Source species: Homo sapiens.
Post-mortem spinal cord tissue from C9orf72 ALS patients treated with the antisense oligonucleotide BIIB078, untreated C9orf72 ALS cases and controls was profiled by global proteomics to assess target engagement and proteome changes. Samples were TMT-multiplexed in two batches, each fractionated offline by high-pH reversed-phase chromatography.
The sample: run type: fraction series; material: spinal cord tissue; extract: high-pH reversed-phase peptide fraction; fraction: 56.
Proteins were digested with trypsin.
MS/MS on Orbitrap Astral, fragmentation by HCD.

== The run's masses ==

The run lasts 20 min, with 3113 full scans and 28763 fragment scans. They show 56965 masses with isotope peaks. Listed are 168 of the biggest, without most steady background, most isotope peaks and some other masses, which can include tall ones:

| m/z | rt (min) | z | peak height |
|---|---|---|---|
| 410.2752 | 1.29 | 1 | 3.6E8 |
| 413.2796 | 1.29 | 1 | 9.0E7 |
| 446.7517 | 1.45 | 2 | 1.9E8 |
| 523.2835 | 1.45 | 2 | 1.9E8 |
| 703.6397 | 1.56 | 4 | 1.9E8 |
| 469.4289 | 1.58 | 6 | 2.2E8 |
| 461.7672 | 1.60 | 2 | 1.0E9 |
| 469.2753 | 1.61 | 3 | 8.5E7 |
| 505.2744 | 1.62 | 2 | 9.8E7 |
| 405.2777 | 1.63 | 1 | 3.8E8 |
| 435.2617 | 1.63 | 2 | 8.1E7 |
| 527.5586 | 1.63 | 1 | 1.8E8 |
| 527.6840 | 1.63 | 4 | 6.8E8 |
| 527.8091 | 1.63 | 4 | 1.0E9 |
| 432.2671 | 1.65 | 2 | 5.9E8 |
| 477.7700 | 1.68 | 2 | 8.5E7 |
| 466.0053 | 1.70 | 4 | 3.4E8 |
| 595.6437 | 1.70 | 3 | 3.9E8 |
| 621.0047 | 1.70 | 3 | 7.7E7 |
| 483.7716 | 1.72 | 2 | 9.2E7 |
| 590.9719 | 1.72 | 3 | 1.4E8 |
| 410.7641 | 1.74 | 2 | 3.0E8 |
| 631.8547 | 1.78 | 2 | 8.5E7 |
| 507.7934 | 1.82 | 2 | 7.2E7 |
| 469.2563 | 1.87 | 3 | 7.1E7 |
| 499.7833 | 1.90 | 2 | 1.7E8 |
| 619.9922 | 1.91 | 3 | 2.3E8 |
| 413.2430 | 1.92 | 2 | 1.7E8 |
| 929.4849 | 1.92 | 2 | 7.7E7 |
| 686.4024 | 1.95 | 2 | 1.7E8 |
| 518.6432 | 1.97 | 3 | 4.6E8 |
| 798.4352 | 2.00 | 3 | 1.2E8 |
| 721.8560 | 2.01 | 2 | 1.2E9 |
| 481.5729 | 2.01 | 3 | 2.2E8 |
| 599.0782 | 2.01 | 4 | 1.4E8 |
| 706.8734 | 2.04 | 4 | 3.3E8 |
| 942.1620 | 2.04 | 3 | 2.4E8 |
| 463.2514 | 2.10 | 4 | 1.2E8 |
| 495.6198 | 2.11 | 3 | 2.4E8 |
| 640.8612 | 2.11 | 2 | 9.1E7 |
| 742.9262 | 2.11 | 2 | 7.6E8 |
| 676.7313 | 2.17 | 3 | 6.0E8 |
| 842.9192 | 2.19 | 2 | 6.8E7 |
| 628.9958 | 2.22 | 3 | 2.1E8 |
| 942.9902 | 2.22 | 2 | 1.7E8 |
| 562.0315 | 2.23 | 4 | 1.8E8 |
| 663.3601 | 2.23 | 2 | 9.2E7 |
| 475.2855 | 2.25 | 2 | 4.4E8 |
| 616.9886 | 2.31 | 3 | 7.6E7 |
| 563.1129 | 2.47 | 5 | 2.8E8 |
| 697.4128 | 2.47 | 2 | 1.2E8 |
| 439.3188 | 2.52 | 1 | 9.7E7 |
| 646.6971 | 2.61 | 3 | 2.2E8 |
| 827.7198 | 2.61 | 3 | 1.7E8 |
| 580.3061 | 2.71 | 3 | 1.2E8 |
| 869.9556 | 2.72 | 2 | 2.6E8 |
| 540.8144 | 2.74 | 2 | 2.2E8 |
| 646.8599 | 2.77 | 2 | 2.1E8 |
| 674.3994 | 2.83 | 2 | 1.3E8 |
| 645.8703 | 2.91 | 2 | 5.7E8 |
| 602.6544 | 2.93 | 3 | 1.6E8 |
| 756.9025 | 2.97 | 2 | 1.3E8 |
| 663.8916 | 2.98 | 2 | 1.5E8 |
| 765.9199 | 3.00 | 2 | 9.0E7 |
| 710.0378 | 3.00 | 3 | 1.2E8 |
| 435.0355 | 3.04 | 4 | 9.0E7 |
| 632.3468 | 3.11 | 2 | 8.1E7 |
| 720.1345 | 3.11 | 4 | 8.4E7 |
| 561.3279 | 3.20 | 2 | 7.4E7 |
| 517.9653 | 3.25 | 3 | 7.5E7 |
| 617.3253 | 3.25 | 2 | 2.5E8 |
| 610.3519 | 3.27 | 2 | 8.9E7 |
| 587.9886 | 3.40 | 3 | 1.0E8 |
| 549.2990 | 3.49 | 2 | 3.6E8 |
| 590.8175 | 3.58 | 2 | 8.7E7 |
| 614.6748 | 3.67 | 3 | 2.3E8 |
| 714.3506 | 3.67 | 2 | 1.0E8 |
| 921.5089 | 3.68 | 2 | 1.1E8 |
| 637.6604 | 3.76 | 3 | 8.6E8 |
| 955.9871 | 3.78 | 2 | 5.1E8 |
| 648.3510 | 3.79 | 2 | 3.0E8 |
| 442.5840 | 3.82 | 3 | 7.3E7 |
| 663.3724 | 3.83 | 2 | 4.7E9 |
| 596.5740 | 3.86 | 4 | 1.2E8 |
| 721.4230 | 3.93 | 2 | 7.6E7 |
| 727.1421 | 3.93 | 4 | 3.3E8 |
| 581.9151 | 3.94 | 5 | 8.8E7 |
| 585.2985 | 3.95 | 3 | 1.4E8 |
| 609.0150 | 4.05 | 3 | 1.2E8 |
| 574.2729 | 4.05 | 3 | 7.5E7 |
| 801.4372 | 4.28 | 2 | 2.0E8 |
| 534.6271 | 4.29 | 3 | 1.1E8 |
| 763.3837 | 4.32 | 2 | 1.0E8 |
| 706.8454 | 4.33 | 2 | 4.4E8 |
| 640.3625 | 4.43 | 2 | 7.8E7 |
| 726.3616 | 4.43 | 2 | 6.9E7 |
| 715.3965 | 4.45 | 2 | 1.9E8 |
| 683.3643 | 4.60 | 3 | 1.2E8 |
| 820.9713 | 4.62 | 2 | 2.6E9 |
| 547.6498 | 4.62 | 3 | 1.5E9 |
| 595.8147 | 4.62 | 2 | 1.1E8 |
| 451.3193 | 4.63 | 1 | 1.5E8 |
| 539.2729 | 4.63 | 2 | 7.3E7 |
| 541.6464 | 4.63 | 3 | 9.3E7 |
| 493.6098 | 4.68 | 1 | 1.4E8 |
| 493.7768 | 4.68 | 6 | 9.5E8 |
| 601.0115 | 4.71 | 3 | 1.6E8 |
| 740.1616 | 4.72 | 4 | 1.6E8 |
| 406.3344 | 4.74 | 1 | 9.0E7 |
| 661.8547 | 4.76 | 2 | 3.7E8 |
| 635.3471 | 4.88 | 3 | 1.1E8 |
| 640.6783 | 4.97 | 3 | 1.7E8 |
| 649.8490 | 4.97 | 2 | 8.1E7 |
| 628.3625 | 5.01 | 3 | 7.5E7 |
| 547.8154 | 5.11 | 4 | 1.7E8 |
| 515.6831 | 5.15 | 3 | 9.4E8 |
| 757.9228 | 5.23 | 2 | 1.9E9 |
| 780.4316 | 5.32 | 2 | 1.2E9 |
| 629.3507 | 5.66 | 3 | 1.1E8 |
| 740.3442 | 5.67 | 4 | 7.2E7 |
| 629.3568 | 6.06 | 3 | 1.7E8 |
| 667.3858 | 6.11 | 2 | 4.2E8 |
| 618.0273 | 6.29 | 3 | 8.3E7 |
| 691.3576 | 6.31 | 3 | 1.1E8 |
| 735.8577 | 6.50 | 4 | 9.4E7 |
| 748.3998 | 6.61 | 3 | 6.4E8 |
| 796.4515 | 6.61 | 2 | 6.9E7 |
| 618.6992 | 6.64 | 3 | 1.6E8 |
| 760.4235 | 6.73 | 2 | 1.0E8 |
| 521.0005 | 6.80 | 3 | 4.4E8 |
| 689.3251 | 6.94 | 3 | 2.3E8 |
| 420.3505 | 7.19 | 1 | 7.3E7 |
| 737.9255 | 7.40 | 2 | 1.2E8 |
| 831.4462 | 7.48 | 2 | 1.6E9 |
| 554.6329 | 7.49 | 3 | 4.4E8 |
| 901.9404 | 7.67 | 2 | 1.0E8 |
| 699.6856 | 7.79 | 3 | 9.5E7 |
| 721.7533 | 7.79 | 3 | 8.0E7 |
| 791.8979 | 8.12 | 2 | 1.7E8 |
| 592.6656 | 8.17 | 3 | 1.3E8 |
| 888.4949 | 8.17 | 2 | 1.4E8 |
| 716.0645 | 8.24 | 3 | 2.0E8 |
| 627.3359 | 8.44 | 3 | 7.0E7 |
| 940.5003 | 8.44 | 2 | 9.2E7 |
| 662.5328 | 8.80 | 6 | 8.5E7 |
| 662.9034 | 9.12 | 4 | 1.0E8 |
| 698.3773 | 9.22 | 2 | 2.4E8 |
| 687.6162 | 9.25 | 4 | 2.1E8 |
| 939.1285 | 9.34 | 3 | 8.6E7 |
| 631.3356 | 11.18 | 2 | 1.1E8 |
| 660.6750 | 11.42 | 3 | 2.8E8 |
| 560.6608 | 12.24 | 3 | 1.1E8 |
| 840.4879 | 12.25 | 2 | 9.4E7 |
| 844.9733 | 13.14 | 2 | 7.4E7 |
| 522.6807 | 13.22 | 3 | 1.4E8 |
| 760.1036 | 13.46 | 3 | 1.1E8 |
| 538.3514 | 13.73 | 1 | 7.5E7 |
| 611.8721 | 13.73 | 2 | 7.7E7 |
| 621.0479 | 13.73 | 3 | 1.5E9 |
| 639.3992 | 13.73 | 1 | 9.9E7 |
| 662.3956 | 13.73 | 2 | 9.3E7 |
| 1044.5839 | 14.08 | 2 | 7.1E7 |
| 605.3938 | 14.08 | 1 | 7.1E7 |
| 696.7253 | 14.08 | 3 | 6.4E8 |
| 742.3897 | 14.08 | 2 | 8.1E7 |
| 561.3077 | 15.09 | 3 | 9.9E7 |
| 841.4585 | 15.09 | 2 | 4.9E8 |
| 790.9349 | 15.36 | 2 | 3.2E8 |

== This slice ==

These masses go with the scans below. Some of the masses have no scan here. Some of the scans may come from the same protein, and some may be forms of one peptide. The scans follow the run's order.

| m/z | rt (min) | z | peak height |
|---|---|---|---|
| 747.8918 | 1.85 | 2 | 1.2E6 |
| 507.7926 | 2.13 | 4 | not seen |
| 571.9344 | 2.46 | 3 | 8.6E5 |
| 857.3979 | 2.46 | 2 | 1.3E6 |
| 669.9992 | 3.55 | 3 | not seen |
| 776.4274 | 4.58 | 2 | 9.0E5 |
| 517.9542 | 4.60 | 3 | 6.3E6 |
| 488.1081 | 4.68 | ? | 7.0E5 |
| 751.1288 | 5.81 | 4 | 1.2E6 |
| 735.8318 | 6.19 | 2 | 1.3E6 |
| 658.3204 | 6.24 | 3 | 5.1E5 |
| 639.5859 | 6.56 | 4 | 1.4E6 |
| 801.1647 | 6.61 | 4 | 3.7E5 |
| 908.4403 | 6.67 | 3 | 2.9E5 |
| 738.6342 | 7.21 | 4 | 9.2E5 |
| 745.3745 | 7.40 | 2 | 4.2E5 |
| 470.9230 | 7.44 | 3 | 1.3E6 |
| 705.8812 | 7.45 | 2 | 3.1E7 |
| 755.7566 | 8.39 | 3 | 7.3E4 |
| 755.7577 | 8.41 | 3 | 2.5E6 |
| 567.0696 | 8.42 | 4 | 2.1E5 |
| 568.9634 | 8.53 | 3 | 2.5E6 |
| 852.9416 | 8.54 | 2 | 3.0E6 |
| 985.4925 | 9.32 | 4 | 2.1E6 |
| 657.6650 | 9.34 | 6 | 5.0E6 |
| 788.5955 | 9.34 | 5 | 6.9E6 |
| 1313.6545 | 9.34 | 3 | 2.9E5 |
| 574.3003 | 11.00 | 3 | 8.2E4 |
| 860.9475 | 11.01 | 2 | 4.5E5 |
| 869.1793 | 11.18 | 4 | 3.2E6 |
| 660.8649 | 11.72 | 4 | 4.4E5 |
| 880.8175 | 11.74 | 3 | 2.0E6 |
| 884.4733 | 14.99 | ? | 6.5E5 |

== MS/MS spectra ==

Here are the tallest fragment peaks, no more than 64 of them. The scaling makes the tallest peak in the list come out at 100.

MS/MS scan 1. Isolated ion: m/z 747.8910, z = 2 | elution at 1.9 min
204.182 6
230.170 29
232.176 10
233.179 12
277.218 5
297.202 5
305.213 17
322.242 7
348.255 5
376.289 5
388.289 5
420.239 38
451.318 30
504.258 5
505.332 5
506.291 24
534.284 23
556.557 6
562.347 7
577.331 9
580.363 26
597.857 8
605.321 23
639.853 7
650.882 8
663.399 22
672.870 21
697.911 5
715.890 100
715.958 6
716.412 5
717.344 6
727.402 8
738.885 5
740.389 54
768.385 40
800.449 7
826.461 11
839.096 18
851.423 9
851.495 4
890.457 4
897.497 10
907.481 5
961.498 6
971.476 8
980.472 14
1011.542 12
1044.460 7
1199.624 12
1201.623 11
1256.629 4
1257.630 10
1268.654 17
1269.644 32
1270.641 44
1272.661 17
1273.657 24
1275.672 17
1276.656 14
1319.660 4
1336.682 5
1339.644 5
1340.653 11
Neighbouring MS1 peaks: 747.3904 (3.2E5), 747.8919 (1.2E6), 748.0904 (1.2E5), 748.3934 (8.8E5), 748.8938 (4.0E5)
Candidate: unknown

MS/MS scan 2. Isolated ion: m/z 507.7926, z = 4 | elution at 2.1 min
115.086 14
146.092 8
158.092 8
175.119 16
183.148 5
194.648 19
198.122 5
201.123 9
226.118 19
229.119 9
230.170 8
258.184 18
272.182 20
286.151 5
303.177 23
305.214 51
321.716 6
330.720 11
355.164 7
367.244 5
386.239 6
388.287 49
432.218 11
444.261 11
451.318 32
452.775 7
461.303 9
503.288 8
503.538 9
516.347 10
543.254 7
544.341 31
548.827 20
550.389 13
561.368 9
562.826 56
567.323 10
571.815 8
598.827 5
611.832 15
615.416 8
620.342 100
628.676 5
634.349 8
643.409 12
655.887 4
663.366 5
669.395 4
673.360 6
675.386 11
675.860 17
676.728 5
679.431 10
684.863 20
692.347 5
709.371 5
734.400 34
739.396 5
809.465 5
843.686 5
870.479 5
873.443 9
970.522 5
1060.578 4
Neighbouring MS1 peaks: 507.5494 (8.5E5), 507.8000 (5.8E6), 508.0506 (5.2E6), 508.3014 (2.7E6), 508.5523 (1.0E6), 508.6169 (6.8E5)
Candidate: QK(+304.21)VEPLRAELQEGAR (99%)
Source protein: Apolipoprotein A-I (APOA1, P02647)
Matched peaks:
ion	m/z
y1-NH3	158.092
y1	175.119
internal VE-CO	201.123
internal VE	229.119
b2-H2O²⁺	272.182
y3-NH3	286.151
y3	303.177
cleaved tag	305.214
b3-H2O²⁺	321.716
b3²⁺	330.720
internal PLR	367.244
b4-H2O²⁺	386.239
y4	432.218
parent-H2O⁴⁺	503.288
parent-NH3⁴⁺	503.538
y5-NH3	543.254
b2-NH3	544.341
b2	561.368
internal PLRAE	567.323
y10²⁺	571.815
y11-NH3²⁺	611.832
y11²⁺	620.342
b3-NH3	643.409
b9-H2O²⁺	669.395
y6	673.360
y12-H2O²⁺	675.860
y12²⁺	684.863
y13²⁺	734.400
y8	873.443

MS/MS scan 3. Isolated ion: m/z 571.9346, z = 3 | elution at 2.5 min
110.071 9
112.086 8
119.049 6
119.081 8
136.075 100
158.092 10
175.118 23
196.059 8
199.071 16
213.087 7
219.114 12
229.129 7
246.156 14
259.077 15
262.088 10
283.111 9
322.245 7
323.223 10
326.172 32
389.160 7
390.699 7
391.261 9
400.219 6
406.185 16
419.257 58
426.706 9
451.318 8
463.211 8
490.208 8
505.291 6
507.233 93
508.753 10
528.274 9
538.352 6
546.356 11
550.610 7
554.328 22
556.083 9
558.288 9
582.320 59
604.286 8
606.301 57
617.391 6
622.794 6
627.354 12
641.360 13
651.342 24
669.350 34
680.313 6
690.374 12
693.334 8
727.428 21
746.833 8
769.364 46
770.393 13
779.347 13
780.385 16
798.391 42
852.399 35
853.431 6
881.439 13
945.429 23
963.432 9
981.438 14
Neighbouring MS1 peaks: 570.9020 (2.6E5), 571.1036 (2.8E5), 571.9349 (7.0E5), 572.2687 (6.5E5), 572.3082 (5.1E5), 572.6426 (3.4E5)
Candidate: (+304.21)-NYSEM(+15.99)YVTC(+57.02)AR (99%)
Source protein: Regucalcin (RGN, Q15493)
Matched peaks:
ion	m/z
immonium R-NH3	112.086
immonium Y	136.075
y1-NH3	158.092
y1	175.118
y2-NH3	229.129
y2	246.156
y3-NH3	389.160
a1	391.261
y3	406.185
b1	419.257
y4-NH3	490.208
y4	507.233
a2	554.328
b2	582.320
y5	606.301
a3	641.360
b3-H2O	651.342
b3	669.350
y6	769.364
a4	770.393
b4-H2O	780.385
b4	798.391
y7-CH4SO	852.399
b5	945.429
y8-CH4SO	981.438

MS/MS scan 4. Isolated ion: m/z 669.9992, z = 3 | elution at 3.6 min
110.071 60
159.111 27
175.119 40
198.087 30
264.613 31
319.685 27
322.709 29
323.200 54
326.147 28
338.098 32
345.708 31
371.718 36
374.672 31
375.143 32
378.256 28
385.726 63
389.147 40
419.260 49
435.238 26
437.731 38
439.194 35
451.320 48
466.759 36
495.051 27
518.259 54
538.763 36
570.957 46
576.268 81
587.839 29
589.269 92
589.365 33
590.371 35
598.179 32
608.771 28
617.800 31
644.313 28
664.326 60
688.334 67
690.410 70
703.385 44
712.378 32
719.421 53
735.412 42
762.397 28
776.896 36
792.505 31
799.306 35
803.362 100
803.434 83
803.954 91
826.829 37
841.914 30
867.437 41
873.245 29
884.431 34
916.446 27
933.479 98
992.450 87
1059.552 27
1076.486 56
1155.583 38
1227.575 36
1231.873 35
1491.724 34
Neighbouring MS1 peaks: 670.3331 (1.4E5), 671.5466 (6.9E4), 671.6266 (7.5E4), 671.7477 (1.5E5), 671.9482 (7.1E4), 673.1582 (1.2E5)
Candidate: (+304.21)-NLGTNQC(+57.02)LDVGENNR (99%)
Source protein: Polypeptide N-acetylgalactosaminyltransferase 6 (GALNT6, Q8NCL4)
Matched peaks:
ion	m/z
y1	175.119
internal C(+57.02)LD	389.147
b1	419.260
y5	589.269
b3	589.365
parent-NH3³⁺	664.326
y6	688.334
b4	690.410
y7	803.362
y8	916.446
y9	1076.486

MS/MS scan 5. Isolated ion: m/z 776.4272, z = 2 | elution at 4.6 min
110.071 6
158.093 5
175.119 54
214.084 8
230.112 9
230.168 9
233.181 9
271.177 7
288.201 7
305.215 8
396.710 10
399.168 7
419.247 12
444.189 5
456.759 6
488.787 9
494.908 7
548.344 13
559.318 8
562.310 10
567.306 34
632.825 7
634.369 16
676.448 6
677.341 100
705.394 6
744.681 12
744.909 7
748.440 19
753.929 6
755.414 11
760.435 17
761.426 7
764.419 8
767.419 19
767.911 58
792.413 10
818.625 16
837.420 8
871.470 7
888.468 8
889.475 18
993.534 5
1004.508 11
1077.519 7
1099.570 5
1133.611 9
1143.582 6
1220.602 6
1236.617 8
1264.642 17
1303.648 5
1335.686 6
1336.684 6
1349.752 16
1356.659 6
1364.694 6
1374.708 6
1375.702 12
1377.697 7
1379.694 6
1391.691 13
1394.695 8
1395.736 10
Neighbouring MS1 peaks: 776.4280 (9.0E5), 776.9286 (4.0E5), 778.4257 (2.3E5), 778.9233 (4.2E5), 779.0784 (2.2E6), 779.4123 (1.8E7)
Candidate: (+304.21)-SRDEIVEMIR (99%)
Source protein: Unconventional myosin-XVIIIa (MYO18A, Q92614)
Matched peaks:
ion	m/z
y1-NH3	158.093
y1	175.119
y2-NH3	271.177
y2	288.201
cleaved tag	305.215
y3	419.247
b2	548.344
b7²⁺	567.306
b8²⁺	632.825
y6	760.435
a4	764.419
parent-H2O²⁺	767.419
parent-NH3²⁺	767.911
b4	792.413
y7-H2O	871.470
b5-NH3	888.468
y7	889.475
y8	1004.508
b7	1133.611
y9-NH3	1143.582
b8	1264.642

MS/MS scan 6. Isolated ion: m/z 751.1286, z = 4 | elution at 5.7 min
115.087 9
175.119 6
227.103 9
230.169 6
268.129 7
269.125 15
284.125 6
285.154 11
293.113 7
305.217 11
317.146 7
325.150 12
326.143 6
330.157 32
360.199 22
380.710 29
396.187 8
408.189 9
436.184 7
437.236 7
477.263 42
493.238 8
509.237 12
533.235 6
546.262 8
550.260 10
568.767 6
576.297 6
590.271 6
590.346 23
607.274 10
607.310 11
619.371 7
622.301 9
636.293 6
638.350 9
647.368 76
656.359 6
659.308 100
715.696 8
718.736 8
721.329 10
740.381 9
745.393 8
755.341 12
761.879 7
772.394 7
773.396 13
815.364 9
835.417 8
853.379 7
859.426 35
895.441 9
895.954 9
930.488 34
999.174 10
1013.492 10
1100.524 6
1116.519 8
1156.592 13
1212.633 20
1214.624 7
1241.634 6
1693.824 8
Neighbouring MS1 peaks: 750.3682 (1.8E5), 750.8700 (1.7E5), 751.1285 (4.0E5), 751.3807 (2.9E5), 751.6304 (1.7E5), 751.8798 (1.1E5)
Candidate: (+304.21)-GDIGP(+15.99)P(+15.99)GPQGPP(+15.99)GPQGPNGLSIP(+15.99)GEQGR (35%); or other (65%)
Source protein: Collagen alpha-1(XII) chain (COL12A1, Q99715), if the peptide is right
Matched peaks:
ion	m/z
y1	175.119
internal P(+15.99)P(+15.99)	227.103
internal P(+15.99)GP	268.129
internal GPN	269.125
internal GP(+15.99)P(+15.99)	284.125
internal NGL	285.154
cleaved tag	305.217
internal GPP(+15.99)G	325.150
internal GPNG	326.143
y6²⁺	330.157
y3	360.199
internal P(+15.99)GPQ	396.187
b2	477.263
internal PQGPP(+15.99)	493.238
internal P(+15.99)P(+15.99)GPQ	509.237
y5	546.262
internal P(+15.99)GPQGP	550.260
b3	590.346
a4	619.371
b4	647.368
y6	659.308
y15²⁺	761.879
y7	772.394
y8	859.426
y18²⁺	895.441
b7	930.488

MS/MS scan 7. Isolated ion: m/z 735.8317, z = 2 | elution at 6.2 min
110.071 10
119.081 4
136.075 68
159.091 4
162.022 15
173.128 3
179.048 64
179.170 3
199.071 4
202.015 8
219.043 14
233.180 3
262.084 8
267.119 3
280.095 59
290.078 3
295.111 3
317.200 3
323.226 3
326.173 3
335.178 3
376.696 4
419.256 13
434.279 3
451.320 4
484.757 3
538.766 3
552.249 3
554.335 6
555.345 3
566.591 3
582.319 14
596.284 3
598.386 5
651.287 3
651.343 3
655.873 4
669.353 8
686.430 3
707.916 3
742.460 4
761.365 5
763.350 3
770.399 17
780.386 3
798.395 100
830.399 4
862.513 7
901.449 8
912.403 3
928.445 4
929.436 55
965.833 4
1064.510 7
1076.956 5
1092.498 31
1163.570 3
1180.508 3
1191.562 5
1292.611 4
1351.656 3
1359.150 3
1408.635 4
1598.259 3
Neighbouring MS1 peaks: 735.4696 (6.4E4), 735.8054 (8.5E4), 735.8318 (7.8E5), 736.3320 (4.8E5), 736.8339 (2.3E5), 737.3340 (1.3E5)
Compared with scan 3, the neutral mass is about 243.13 Da lighter. Recurring here: scan 3's b1, b2, b3 and b4.
Candidate: (+304.21)-NYSEMYVTC(+57.02) (99%)
Source protein: Regucalcin (RGN, Q15493)
Matched peaks:
ion	m/z
immonium Y	136.075
y1	179.048
y2-H2O	262.084
y2	280.095
internal MY	295.111
b1	419.256
b2	582.319
b3-H2O	651.343
b3	669.353
a4	770.399
b4-H2O	780.386
b4	798.395
b5-NH3	912.403
b5	929.436
b6	1092.498
a7	1163.570
b7	1191.562
b8	1292.611

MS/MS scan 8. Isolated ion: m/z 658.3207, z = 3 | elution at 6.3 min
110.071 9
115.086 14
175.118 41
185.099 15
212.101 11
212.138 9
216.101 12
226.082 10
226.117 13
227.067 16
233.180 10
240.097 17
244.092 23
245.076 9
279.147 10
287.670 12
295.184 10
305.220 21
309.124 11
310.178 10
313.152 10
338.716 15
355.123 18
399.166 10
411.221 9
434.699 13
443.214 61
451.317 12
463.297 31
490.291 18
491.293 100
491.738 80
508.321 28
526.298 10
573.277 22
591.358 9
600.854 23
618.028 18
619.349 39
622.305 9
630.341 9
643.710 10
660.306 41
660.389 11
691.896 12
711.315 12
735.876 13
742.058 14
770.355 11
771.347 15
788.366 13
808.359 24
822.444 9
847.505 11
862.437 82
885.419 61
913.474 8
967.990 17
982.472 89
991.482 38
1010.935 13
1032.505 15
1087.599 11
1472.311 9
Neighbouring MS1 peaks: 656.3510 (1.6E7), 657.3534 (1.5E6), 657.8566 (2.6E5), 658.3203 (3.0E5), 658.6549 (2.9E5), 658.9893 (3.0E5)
Candidate: (+304.21)-WQQDEPPQSPWDR (99%)
Source protein: Apolipoprotein A-I (APOA1, P02647)
Matched peaks:
ion	m/z
y1	175.118
internal PQ	226.117
internal DE-H2O	227.067
internal QD	244.092
internal DE	245.076
internal PQS	313.152
internal PWD	399.166
y7-NH3²⁺	434.699
y7²⁺	443.214
a1	463.297
b1	491.293
y8²⁺	491.738
y4	573.277
a2	591.358
b2	619.349
y5	660.306
y6-H2O	770.355
y6-NH3	771.347
y6	788.366
b4	862.437
y7	885.419
y8	982.472
b5	991.482

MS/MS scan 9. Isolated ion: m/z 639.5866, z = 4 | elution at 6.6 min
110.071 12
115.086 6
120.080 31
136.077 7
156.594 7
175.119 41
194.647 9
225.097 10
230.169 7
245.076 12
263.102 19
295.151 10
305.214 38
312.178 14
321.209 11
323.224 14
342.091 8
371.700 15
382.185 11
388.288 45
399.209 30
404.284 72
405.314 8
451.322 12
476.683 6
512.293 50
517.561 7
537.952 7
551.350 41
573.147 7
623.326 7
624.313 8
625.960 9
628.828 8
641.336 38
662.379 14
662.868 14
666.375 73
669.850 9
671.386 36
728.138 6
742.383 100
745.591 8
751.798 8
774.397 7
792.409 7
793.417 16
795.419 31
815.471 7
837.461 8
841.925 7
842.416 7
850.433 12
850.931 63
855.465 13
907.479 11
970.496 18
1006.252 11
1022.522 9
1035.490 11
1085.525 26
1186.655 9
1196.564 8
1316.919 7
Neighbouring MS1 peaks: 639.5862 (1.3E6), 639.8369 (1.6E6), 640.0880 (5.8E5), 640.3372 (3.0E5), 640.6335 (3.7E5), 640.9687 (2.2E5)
Candidate: (+304.21)-VFDENK(+304.21)EDDLTELSHR (99%)
Source protein: Protein diaphanous homolog 2 (DIAPH2, O60879)
Matched peaks:
ion	m/z
immonium H	110.071
immonium F	120.080
y2²⁺	156.594
y1	175.119
internal SH	225.097
internal DE	245.076
internal FD	263.102
y2-NH3	295.151
cleaved tag	305.214
y2	312.178
y6²⁺	371.700
y3-NH3	382.185
y3	399.209
b1	404.284
y4	512.293
b2	551.350
y5-H2O	623.326
y5-NH3	624.313
y5	641.336
b6-H2O²⁺	662.379
b6-NH3²⁺	662.868
b3	666.375
b6²⁺	671.386
y6	742.383
internal K(+304.21)EDD	792.409
b8²⁺	793.417
b4	795.419
y7-H2O	837.461
b9-H2O²⁺	841.925
b9-NH3²⁺	842.416
b9²⁺	850.931
y7	855.465
b10²⁺	907.479
y8	970.496
b12²⁺	1022.522
y9	1085.525
y10-H2O	1196.564

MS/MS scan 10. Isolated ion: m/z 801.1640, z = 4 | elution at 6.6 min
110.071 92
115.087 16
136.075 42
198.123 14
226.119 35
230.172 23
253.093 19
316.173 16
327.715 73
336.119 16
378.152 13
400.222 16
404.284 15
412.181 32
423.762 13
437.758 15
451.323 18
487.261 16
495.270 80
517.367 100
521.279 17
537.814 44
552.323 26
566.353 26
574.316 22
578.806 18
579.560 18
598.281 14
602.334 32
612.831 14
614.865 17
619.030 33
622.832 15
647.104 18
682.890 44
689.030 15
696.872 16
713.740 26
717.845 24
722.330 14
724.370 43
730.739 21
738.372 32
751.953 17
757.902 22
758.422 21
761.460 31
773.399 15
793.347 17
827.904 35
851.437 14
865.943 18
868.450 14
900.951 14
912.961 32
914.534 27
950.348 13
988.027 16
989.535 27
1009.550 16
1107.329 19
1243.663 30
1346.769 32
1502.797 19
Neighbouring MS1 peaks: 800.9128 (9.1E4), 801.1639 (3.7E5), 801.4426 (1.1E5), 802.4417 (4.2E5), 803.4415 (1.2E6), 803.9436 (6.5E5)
Candidate: (+304.21)-VLHYGDLEESPQGEVPHDSLQDK(+304.21) as its M+1 isotope (90%)
Source protein: Engulfment and cell motility protein 1 (ELMO1, Q92556)
Matched peaks:
ion	m/z
immonium H	110.071
immonium Y	136.075
b3²⁺	327.715
internal YGD	336.119
b1	404.284
internal PQGE	412.181
b5²⁺	437.758
y1	451.323
b6²⁺	495.270
b2	517.367
y2	566.353
b10²⁺	724.370
y13-H2O²⁺	868.450
b6	989.535
y6	1009.550
y8	1243.663

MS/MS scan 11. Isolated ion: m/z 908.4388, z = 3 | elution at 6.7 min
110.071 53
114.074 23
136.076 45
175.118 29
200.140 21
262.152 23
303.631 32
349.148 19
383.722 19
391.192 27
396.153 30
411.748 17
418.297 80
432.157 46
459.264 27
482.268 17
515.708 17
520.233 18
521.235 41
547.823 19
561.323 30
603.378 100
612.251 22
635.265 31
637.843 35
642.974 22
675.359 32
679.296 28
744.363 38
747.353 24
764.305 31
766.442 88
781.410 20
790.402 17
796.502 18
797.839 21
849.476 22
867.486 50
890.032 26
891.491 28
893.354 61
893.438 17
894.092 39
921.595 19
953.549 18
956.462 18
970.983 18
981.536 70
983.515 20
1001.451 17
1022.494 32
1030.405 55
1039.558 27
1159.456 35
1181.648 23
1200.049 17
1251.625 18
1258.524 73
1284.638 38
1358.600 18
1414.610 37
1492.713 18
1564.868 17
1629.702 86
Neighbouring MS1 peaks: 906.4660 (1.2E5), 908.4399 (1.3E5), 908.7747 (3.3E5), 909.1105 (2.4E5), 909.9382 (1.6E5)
Candidate: (+304.21)-LANYTNLSQGVVEHEEDEESR (99%)
Source protein: Solute carrier family 12 member 7 (SLC12A7, Q9Y666)
Matched peaks:
ion	m/z
immonium H	110.071
immonium Y	136.076
y1	175.118
y2	262.152
internal ANY	349.148
y3	391.192
internal EHE	396.153
b1	418.297
y8²⁺	515.708
y4	520.233
b3	603.378
y5	635.265
y11²⁺	679.296
y6	764.305
b4	766.442
b5-H2O	849.476
b5	867.486
y7	893.354
b6	981.536
y8	1030.405
y9	1159.456
b8	1181.648
y10	1258.524
y12	1414.610
b12	1564.868
y14	1629.702

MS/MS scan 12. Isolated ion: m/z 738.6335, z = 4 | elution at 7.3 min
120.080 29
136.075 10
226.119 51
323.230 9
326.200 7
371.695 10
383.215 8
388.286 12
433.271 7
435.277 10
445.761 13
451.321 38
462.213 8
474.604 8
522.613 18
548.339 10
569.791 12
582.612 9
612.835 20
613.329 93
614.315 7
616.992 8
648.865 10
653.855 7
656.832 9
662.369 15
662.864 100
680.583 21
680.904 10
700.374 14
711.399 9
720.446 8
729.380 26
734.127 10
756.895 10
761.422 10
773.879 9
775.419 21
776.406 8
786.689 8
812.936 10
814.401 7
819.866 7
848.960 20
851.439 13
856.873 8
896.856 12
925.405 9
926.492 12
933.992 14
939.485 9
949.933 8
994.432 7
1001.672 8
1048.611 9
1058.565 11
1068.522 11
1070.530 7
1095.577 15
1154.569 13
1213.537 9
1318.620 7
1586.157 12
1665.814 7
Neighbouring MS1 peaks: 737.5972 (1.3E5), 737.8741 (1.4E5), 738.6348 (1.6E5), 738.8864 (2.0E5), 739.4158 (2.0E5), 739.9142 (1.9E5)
Candidate: (+304.21)-EK(+304.21)EDDVPQFTSAGEN(-17.03)FDK(+304.21) (35%); or other (65%)
Source protein: Cytosol aminopeptidase (LAP3, P28838), if the peptide is right
Matched peaks:
ion	m/z
immonium F	120.080
internal PQ	226.119
y1	451.321
y2-H2O	548.339
b5²⁺	613.329
b6-H2O²⁺	653.855
b6²⁺	662.864
b7²⁺	711.399
parent-H2O⁴⁺	734.127
b8²⁺	775.419
y12²⁺	814.401
b9²⁺	848.960
b11-H2O²⁺	933.992
y5	939.485
y8	1154.569

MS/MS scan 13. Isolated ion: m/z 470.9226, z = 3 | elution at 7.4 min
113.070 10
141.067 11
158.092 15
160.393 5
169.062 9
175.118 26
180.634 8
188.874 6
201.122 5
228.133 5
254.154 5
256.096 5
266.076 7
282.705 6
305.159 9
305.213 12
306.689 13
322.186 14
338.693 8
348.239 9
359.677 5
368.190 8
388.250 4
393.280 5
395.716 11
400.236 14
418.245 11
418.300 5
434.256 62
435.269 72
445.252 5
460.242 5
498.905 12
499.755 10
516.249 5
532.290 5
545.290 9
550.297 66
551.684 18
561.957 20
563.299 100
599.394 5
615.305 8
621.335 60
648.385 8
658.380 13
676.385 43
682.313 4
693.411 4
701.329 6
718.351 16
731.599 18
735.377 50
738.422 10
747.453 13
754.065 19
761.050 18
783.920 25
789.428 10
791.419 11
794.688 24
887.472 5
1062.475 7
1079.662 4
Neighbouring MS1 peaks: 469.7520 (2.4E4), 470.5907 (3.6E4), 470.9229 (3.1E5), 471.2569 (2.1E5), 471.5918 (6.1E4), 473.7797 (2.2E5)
Candidate: (+304.21)-EELNADLFR (99%)
Source protein: Heat shock-related 70 kDa protein 2 (HSPA2, P54652) (or a close relative)
Matched peaks:
ion	m/z
y1-NH3	158.092
y1	175.118
internal LN	228.133
y2-NH3	305.159
cleaved tag	305.213
y2	322.186
y6-NH3²⁺	359.677
y6²⁺	368.190
y3-NH3	418.245
b1	434.256
y3	435.269
y4-H2O	532.290
b2-H2O	545.290
y4	550.297
b2	563.299
y5	621.335
a3	648.385
b3	676.385
y6-NH3	718.351
y6	735.377

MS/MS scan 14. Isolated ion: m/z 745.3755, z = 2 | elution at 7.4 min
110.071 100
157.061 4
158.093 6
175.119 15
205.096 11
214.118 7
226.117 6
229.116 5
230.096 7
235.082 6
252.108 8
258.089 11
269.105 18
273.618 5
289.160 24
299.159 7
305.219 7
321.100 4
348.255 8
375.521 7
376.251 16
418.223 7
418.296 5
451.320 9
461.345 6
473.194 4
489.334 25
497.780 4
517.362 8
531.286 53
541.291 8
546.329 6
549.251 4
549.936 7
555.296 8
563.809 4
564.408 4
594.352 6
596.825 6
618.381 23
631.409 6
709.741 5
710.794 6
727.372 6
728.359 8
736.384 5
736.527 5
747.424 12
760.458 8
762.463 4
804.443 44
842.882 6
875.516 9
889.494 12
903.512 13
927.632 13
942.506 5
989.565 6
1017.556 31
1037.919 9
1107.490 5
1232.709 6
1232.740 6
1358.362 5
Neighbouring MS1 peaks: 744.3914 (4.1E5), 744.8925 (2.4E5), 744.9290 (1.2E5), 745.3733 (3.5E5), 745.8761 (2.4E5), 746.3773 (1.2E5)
Candidate: (+304.21)-AIEEGVNHMW (99%)
Source protein: Glucosamine-6-phosphate deaminase 1 (GNPDA1, P46926) (or a close relative)
Matched peaks:
ion	m/z
immonium H	110.071
y1	205.096
internal VN	214.118
internal NH	252.108
internal HM	269.105
a1	348.255
b1	376.251
a2	461.345
y3	473.194
b2	489.334
b3	618.381
parent-H2O²⁺	736.384
b4	747.424
b5	804.443
a6	875.516
b6	903.512
a7	989.565
b7	1017.556

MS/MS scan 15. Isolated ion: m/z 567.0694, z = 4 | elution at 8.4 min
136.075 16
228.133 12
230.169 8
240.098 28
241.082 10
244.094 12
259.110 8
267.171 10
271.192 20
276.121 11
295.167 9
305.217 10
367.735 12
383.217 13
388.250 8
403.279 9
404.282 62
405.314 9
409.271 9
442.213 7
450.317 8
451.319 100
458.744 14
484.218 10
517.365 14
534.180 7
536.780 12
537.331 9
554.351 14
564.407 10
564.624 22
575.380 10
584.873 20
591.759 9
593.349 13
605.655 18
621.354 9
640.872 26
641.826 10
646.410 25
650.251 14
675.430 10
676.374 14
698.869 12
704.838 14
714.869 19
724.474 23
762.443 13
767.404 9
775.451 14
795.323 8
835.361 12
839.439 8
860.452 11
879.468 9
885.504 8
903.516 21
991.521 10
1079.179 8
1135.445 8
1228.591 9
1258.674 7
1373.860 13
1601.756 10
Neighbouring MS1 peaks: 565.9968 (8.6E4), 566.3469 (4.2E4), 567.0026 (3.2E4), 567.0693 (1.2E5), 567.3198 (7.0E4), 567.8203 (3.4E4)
Candidate: (+304.21)-VLEEQINEGEQQLK(+304.21) (99%)
Source protein: Sorting nexin-4 (SNX4, O95219)
Matched peaks:
ion	m/z
cleaved tag	305.217
b1	404.282
y1	451.319
b2	517.365
y2	564.407
b3	646.410
y3-NH3	675.430
b4	775.451
b5-H2O	885.504
b5	903.516

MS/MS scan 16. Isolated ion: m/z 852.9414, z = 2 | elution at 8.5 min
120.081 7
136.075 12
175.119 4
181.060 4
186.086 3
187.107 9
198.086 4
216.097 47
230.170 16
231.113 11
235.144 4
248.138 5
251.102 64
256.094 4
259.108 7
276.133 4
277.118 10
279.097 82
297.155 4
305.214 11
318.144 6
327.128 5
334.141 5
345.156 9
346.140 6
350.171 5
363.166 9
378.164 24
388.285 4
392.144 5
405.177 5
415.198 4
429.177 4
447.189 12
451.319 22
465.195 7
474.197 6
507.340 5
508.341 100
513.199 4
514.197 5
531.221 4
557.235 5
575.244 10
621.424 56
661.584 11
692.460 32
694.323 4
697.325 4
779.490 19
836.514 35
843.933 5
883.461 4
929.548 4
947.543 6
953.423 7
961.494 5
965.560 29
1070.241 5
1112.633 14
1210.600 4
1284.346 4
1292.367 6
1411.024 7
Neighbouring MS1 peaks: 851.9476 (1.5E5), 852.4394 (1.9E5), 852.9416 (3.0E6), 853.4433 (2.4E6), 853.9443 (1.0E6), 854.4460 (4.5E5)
Candidate: DYVSQFEGSALGK(+304.21) (99%)
Source protein: Apolipoprotein A-I (APOA1, P02647)
Matched peaks:
ion	m/z
immonium F	120.081
immonium Y	136.075
internal VS	187.107
internal SQ-H2O	198.086
internal SQ	216.097
internal QF-CO	248.138
a2	251.102
internal FE-H2O	259.108
internal QF	276.133
internal FE	277.118
b2	279.097
cleaved tag	305.214
internal FEG	334.141
internal SQF-H2O	345.156
a3	350.171
internal SQF	363.166
b3	378.164
internal QFE	405.177
b4-H2O	447.189
y1	451.319
b4	465.195
y2	508.341
b5-H2O	575.244
y3	621.424
y4	692.460
y5	779.490
y6	836.514
parent-H2O²⁺	843.933
y7-H2O	947.543
y7	965.560
y8	1112.633

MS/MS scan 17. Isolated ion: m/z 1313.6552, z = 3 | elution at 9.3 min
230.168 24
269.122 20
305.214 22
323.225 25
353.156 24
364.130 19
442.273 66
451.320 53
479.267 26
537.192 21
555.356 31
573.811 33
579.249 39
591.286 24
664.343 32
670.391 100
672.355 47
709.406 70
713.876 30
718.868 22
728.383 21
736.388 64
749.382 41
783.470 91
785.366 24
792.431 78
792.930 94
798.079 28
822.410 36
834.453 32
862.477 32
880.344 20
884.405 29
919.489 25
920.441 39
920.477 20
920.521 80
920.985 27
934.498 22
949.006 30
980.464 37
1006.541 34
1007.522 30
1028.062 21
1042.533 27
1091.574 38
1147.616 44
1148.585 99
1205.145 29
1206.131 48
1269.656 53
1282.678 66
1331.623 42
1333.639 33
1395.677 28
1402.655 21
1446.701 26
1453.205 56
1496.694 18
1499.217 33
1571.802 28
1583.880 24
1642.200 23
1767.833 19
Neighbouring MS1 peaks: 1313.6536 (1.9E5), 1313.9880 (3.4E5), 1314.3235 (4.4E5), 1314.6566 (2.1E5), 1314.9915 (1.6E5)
Candidate: (+304.21)-HIDIHPENTHILDGNAVDLQAEC(+57.02)DAFEEK(+304.21) (99%)
Source protein: Glucosamine-6-phosphate deaminase 1 (GNPDA1, P46926)
Matched peaks:
ion	m/z
cleaved tag	305.214
internal NTH	353.156
b1	442.273
y1	451.320
b2	555.356
b7²⁺	573.811
internal PENTH	579.249
b3	670.391
b9-H2O²⁺	672.355
y3	709.406
b4	783.470
y11²⁺	822.410
y13-H2O²⁺	920.441
b13²⁺	920.477
b5	920.521
b13²⁺ isotope	920.985
b14²⁺	949.006
y6	1042.533
b18²⁺	1148.585
b19²⁺	1205.145
y8	1331.623
y9	1402.655
y23-NH3²⁺	1453.205

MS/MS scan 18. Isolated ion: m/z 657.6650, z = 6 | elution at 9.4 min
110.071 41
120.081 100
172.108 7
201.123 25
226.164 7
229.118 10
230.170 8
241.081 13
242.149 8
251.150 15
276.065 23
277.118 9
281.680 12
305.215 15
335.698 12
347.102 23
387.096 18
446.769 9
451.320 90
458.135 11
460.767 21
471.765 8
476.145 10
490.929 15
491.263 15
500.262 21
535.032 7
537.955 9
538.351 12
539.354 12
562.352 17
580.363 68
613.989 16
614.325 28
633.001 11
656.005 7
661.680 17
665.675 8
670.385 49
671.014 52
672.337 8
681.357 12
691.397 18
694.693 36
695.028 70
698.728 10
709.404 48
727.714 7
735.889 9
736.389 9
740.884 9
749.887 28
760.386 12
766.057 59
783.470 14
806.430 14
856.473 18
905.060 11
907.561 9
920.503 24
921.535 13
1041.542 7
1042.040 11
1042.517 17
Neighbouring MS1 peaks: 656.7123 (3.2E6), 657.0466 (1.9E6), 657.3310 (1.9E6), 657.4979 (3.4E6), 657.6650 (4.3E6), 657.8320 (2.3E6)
Candidate: (+304.21)-HIDIHPENTHILDGNAVDLQAEC(+57.02)DAFEEK(+304.21) as its M+2 isotope (98%)
Source protein: Glucosamine-6-phosphate deaminase 1 (GNPDA1, P46926)
Matched peaks:
ion	m/z
immonium H	110.071
immonium F	120.081
internal ID-CO	201.123
y1²⁺	226.164
internal ID	229.118
internal LQ	242.149
internal IH	251.150
internal C(+57.02)D	276.065
internal FE	277.118
y2-H2O²⁺	281.680
cleaved tag	305.215
b3²⁺	335.698
internal C(+57.02)DA	347.102
y1	451.320
b5²⁺	460.767
internal AEC(+57.02)D	476.145
b10³⁺	500.262
b11³⁺	537.955
y2-H2O	562.352
y2	580.363
b13³⁺	613.989
b13³⁺ isotope	614.325
b14³⁺	633.001
b3	670.385
b15³⁺	671.014
b9²⁺	681.357
y3-H2O	691.397
b16³⁺	694.693
b16³⁺ isotope	695.028
y3	709.404
b17³⁺	727.714
b10-H2O²⁺	740.884
b10²⁺	749.887
b18³⁺	766.057
b4	783.470
b11²⁺	806.430
y4	856.473
b16²⁺	1041.542
b16²⁺ isotope	1042.040

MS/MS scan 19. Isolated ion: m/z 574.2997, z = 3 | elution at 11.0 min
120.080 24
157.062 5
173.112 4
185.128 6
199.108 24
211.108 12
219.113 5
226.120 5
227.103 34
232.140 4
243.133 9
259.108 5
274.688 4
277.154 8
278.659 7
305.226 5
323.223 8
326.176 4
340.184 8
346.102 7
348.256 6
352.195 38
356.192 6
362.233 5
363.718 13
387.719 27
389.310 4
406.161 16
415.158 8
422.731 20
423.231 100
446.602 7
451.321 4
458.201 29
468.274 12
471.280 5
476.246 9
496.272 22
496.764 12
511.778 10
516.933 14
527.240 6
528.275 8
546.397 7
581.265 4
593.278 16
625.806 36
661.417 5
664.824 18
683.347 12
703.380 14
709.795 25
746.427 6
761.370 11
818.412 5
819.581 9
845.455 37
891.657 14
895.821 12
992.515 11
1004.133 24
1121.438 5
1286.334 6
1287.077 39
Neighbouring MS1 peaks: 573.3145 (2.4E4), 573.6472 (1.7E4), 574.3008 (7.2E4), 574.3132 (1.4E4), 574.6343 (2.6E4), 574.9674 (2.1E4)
Candidate: (+304.21)-GGHFAAFEEPELL (98%)
Source protein: Epoxide hydrolase 1 (EPHX1, P07099)
Matched peaks:
ion	m/z
immonium F	120.080
b3²⁺	278.659
internal PEL	340.184
b4²⁺	352.195
b1	362.233
internal FEE	406.161
b6²⁺	423.231
y4	471.280
b7²⁺	496.764
b9²⁺	625.806
b4	703.380
b6	845.455
b7	992.515

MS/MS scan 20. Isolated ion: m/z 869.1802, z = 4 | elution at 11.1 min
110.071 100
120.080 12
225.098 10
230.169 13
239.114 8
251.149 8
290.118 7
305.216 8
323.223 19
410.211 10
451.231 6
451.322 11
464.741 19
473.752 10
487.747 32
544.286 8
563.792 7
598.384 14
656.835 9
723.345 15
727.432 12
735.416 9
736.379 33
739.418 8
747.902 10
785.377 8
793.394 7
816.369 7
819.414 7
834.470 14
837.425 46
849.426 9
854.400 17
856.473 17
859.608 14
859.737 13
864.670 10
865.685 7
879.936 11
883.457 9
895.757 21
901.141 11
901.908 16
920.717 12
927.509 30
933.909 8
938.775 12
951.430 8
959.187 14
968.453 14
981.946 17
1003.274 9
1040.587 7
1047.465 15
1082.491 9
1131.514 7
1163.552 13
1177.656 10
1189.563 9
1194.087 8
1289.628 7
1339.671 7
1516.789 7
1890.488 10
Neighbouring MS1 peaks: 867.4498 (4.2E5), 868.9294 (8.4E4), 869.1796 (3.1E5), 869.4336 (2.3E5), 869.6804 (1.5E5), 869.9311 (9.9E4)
Candidate: (+304.21)-STAGDTHLGGEDFDN(+0.98)RMVSHLAEEFK(+304.21) as its M+1 isotope (90%)
Source protein: Heat shock-related 70 kDa protein 2 (HSPA2, P54652)
Matched peaks:
ion	m/z
immonium H	110.071
immonium F	120.080
internal SH	225.098
internal TH	239.114
internal HL	251.149
cleaved tag	305.216
internal HLAE	451.231
y1	451.322
b7²⁺	487.747
b8²⁺	544.286
b9-H2O²⁺	563.792
y2	598.384
b11-H2O²⁺	656.835
b12²⁺	723.345
y3	727.432
b5	736.379
y10²⁺	747.902
b6-H2O	819.414
b6	837.425
b14²⁺	854.400
y4	856.473
parent-NH3⁴⁺	864.670
y12²⁺	883.457
y5	927.509
y6	1040.587
y7	1177.656

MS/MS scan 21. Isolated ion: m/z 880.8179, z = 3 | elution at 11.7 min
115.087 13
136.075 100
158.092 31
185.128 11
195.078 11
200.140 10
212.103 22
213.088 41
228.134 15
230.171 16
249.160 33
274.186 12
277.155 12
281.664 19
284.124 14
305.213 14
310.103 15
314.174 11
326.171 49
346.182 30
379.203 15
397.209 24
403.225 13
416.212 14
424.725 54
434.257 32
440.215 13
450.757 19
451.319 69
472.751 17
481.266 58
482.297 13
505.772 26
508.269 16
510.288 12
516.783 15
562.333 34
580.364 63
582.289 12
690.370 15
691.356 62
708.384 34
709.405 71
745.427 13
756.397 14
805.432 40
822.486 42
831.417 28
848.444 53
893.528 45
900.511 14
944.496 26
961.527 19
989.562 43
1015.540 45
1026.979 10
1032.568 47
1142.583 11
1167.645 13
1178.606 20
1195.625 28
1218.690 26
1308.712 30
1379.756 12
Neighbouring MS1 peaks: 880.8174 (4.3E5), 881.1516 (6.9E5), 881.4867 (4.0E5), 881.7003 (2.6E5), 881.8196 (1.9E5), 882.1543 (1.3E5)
Candidate: (+304.21)-EQER(+0.98)LAYINPDLALEEK(+304.21) (90%)
Source protein: Stress-induced-phosphoprotein 1 (STIP1, P31948)
Matched peaks:
ion	m/z
immonium Y	136.075
internal LA	185.128
internal IN-CO	200.140
internal NP	212.103
internal PD	213.088
internal IN	228.134
internal YI-CO	249.160
internal YI	277.155
cleaved tag	305.213
internal ALE	314.174
internal PDL	326.171
internal PDLA	397.209
b4-NH3²⁺	416.212
b4²⁺	424.725
b1	434.257
internal INPD	440.215
y1	451.319
b5-NH3²⁺	472.751
b5²⁺	481.266
b6-NH3²⁺	508.269
b6²⁺	516.783
y2	580.364
b3	691.356
y3	709.405
y4	822.486
b4-NH3	831.417
b4	848.444
y5	893.528
b5-NH3	944.496
b5	961.527
b6-NH3	1015.540
b6	1032.568
b7-NH3	1178.606
b7	1195.625
y8	1218.690
b8	1308.712

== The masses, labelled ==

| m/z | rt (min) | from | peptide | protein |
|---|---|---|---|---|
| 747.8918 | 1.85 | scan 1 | unlabelled | - |
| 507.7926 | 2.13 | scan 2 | QK(+304.21)VEPLRAELQEGAR | APOA1 |
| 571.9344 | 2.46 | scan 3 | (+304.21)-NYSEM(+15.99)YVTC(+57.02)AR | RGN |
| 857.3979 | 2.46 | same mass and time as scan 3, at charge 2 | (+304.21)-NYSEM(+15.99)YVTC(+57.02)AR | RGN |
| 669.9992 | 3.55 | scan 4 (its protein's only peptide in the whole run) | (+304.21)-NLGTNQC(+57.02)LDVGENNR | GALNT6 (rests on one peptide) |
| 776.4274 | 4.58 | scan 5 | (+304.21)-SRDEIVEMIR | MYO18A |
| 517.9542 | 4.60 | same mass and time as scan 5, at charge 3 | (+304.21)-SRDEIVEMIR | MYO18A |
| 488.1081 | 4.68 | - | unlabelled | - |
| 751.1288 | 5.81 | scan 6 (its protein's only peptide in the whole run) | (+304.21)-GDIGP(+15.99)P(+15.99)GPQGPP(+15.99)GPQGPNGLSIP(+15.99)GEQGR (only a guess) | COL12A1, if the peptide is right (rests on one peptide) |
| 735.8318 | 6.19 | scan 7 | (+304.21)-NYSEMYVTC(+57.02) | RGN |
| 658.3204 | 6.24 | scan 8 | (+304.21)-WQQDEPPQSPWDR | APOA1 |
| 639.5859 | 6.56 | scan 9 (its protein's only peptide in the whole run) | (+304.21)-VFDENK(+304.21)EDDLTELSHR | DIAPH2 (rests on one peptide) |
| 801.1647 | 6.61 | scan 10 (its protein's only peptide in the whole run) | (+304.21)-VLHYGDLEESPQGEVPHDSLQDK(+304.21) as its M+1 isotope | ELMO1 (rests on one peptide) |
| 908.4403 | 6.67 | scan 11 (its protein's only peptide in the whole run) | (+304.21)-LANYTNLSQGVVEHEEDEESR | SLC12A7 (rests on one peptide) |
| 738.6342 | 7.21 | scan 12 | (+304.21)-EK(+304.21)EDDVPQFTSAGEN(-17.03)FDK(+304.21) (only a guess) | LAP3, if the peptide is right |
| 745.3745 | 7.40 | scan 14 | (+304.21)-AIEEGVNHMW | GNPDA1 (or a close relative) |
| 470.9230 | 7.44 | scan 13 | (+304.21)-EELNADLFR | HSPA2 (or a close relative) |
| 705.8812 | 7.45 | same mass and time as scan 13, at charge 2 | (+304.21)-EELNADLFR | HSPA2 (or a close relative) |
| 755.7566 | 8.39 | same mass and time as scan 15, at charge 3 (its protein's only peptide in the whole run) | (+304.21)-VLEEQINEGEQQLK(+304.21) | SNX4 (rests on one peptide) |
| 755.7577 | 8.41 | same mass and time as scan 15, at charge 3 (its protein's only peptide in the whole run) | (+304.21)-VLEEQINEGEQQLK(+304.21) | SNX4 (rests on one peptide) |
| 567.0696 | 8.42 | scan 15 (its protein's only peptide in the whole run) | (+304.21)-VLEEQINEGEQQLK(+304.21) | SNX4 (rests on one peptide) |
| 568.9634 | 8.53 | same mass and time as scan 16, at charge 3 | DYVSQFEGSALGK(+304.21) | APOA1 |
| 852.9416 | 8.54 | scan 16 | DYVSQFEGSALGK(+304.21) | APOA1 |
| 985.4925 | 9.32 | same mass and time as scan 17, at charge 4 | (+304.21)-HIDIHPENTHILDGNAVDLQAEC(+57.02)DAFEEK(+304.21) | GNPDA1 |
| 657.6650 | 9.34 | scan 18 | (+304.21)-HIDIHPENTHILDGNAVDLQAEC(+57.02)DAFEEK(+304.21) as its M+2 isotope | GNPDA1 |
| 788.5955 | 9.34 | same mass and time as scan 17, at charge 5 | (+304.21)-HIDIHPENTHILDGNAVDLQAEC(+57.02)DAFEEK(+304.21) | GNPDA1 |
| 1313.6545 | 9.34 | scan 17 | (+304.21)-HIDIHPENTHILDGNAVDLQAEC(+57.02)DAFEEK(+304.21) | GNPDA1 |
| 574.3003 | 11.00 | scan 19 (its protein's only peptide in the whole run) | (+304.21)-GGHFAAFEEPELL | EPHX1 (rests on one peptide) |
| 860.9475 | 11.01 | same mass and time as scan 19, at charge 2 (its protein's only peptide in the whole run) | (+304.21)-GGHFAAFEEPELL | EPHX1 (rests on one peptide) |
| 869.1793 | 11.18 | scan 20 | (+304.21)-STAGDTHLGGEDFDN(+0.98)RMVSHLAEEFK(+304.21) as its M+1 isotope | HSPA2 |
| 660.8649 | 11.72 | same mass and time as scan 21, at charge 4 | (+304.21)-EQER(+0.98)LAYINPDLALEEK(+304.21) | STIP1 |
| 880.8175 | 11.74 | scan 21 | (+304.21)-EQER(+0.98)LAYINPDLALEEK(+304.21) | STIP1 |
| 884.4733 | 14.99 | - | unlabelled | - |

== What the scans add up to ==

- Scans 2, 8 and 16: 3 peptides of Apolipoprotein A-I (APOA1, P02647). These scans cover residues 22-34, 52-64 and 141-155 of its 267 residues.
- Scans 3 and 7: 2 peptides of Regucalcin (RGN, Q15493). These scans cover residues 254-264 of its 299 residues.
- Scans 13 and 20: 2 peptides of Heat shock-related 70 kDa protein 2 (HSPA2, P54652). These scans cover residues 224-249 and 306-314 of its 639 residues. 1 of the peptides could also come from a close relative.
- Scans 14, 17 and 18: 2 peptides of Glucosamine-6-phosphate deaminase 1 (GNPDA1, P46926). These scans cover residues 96-124 and 215-224 of its 289 residues. 1 of the peptides could also come from a close relative.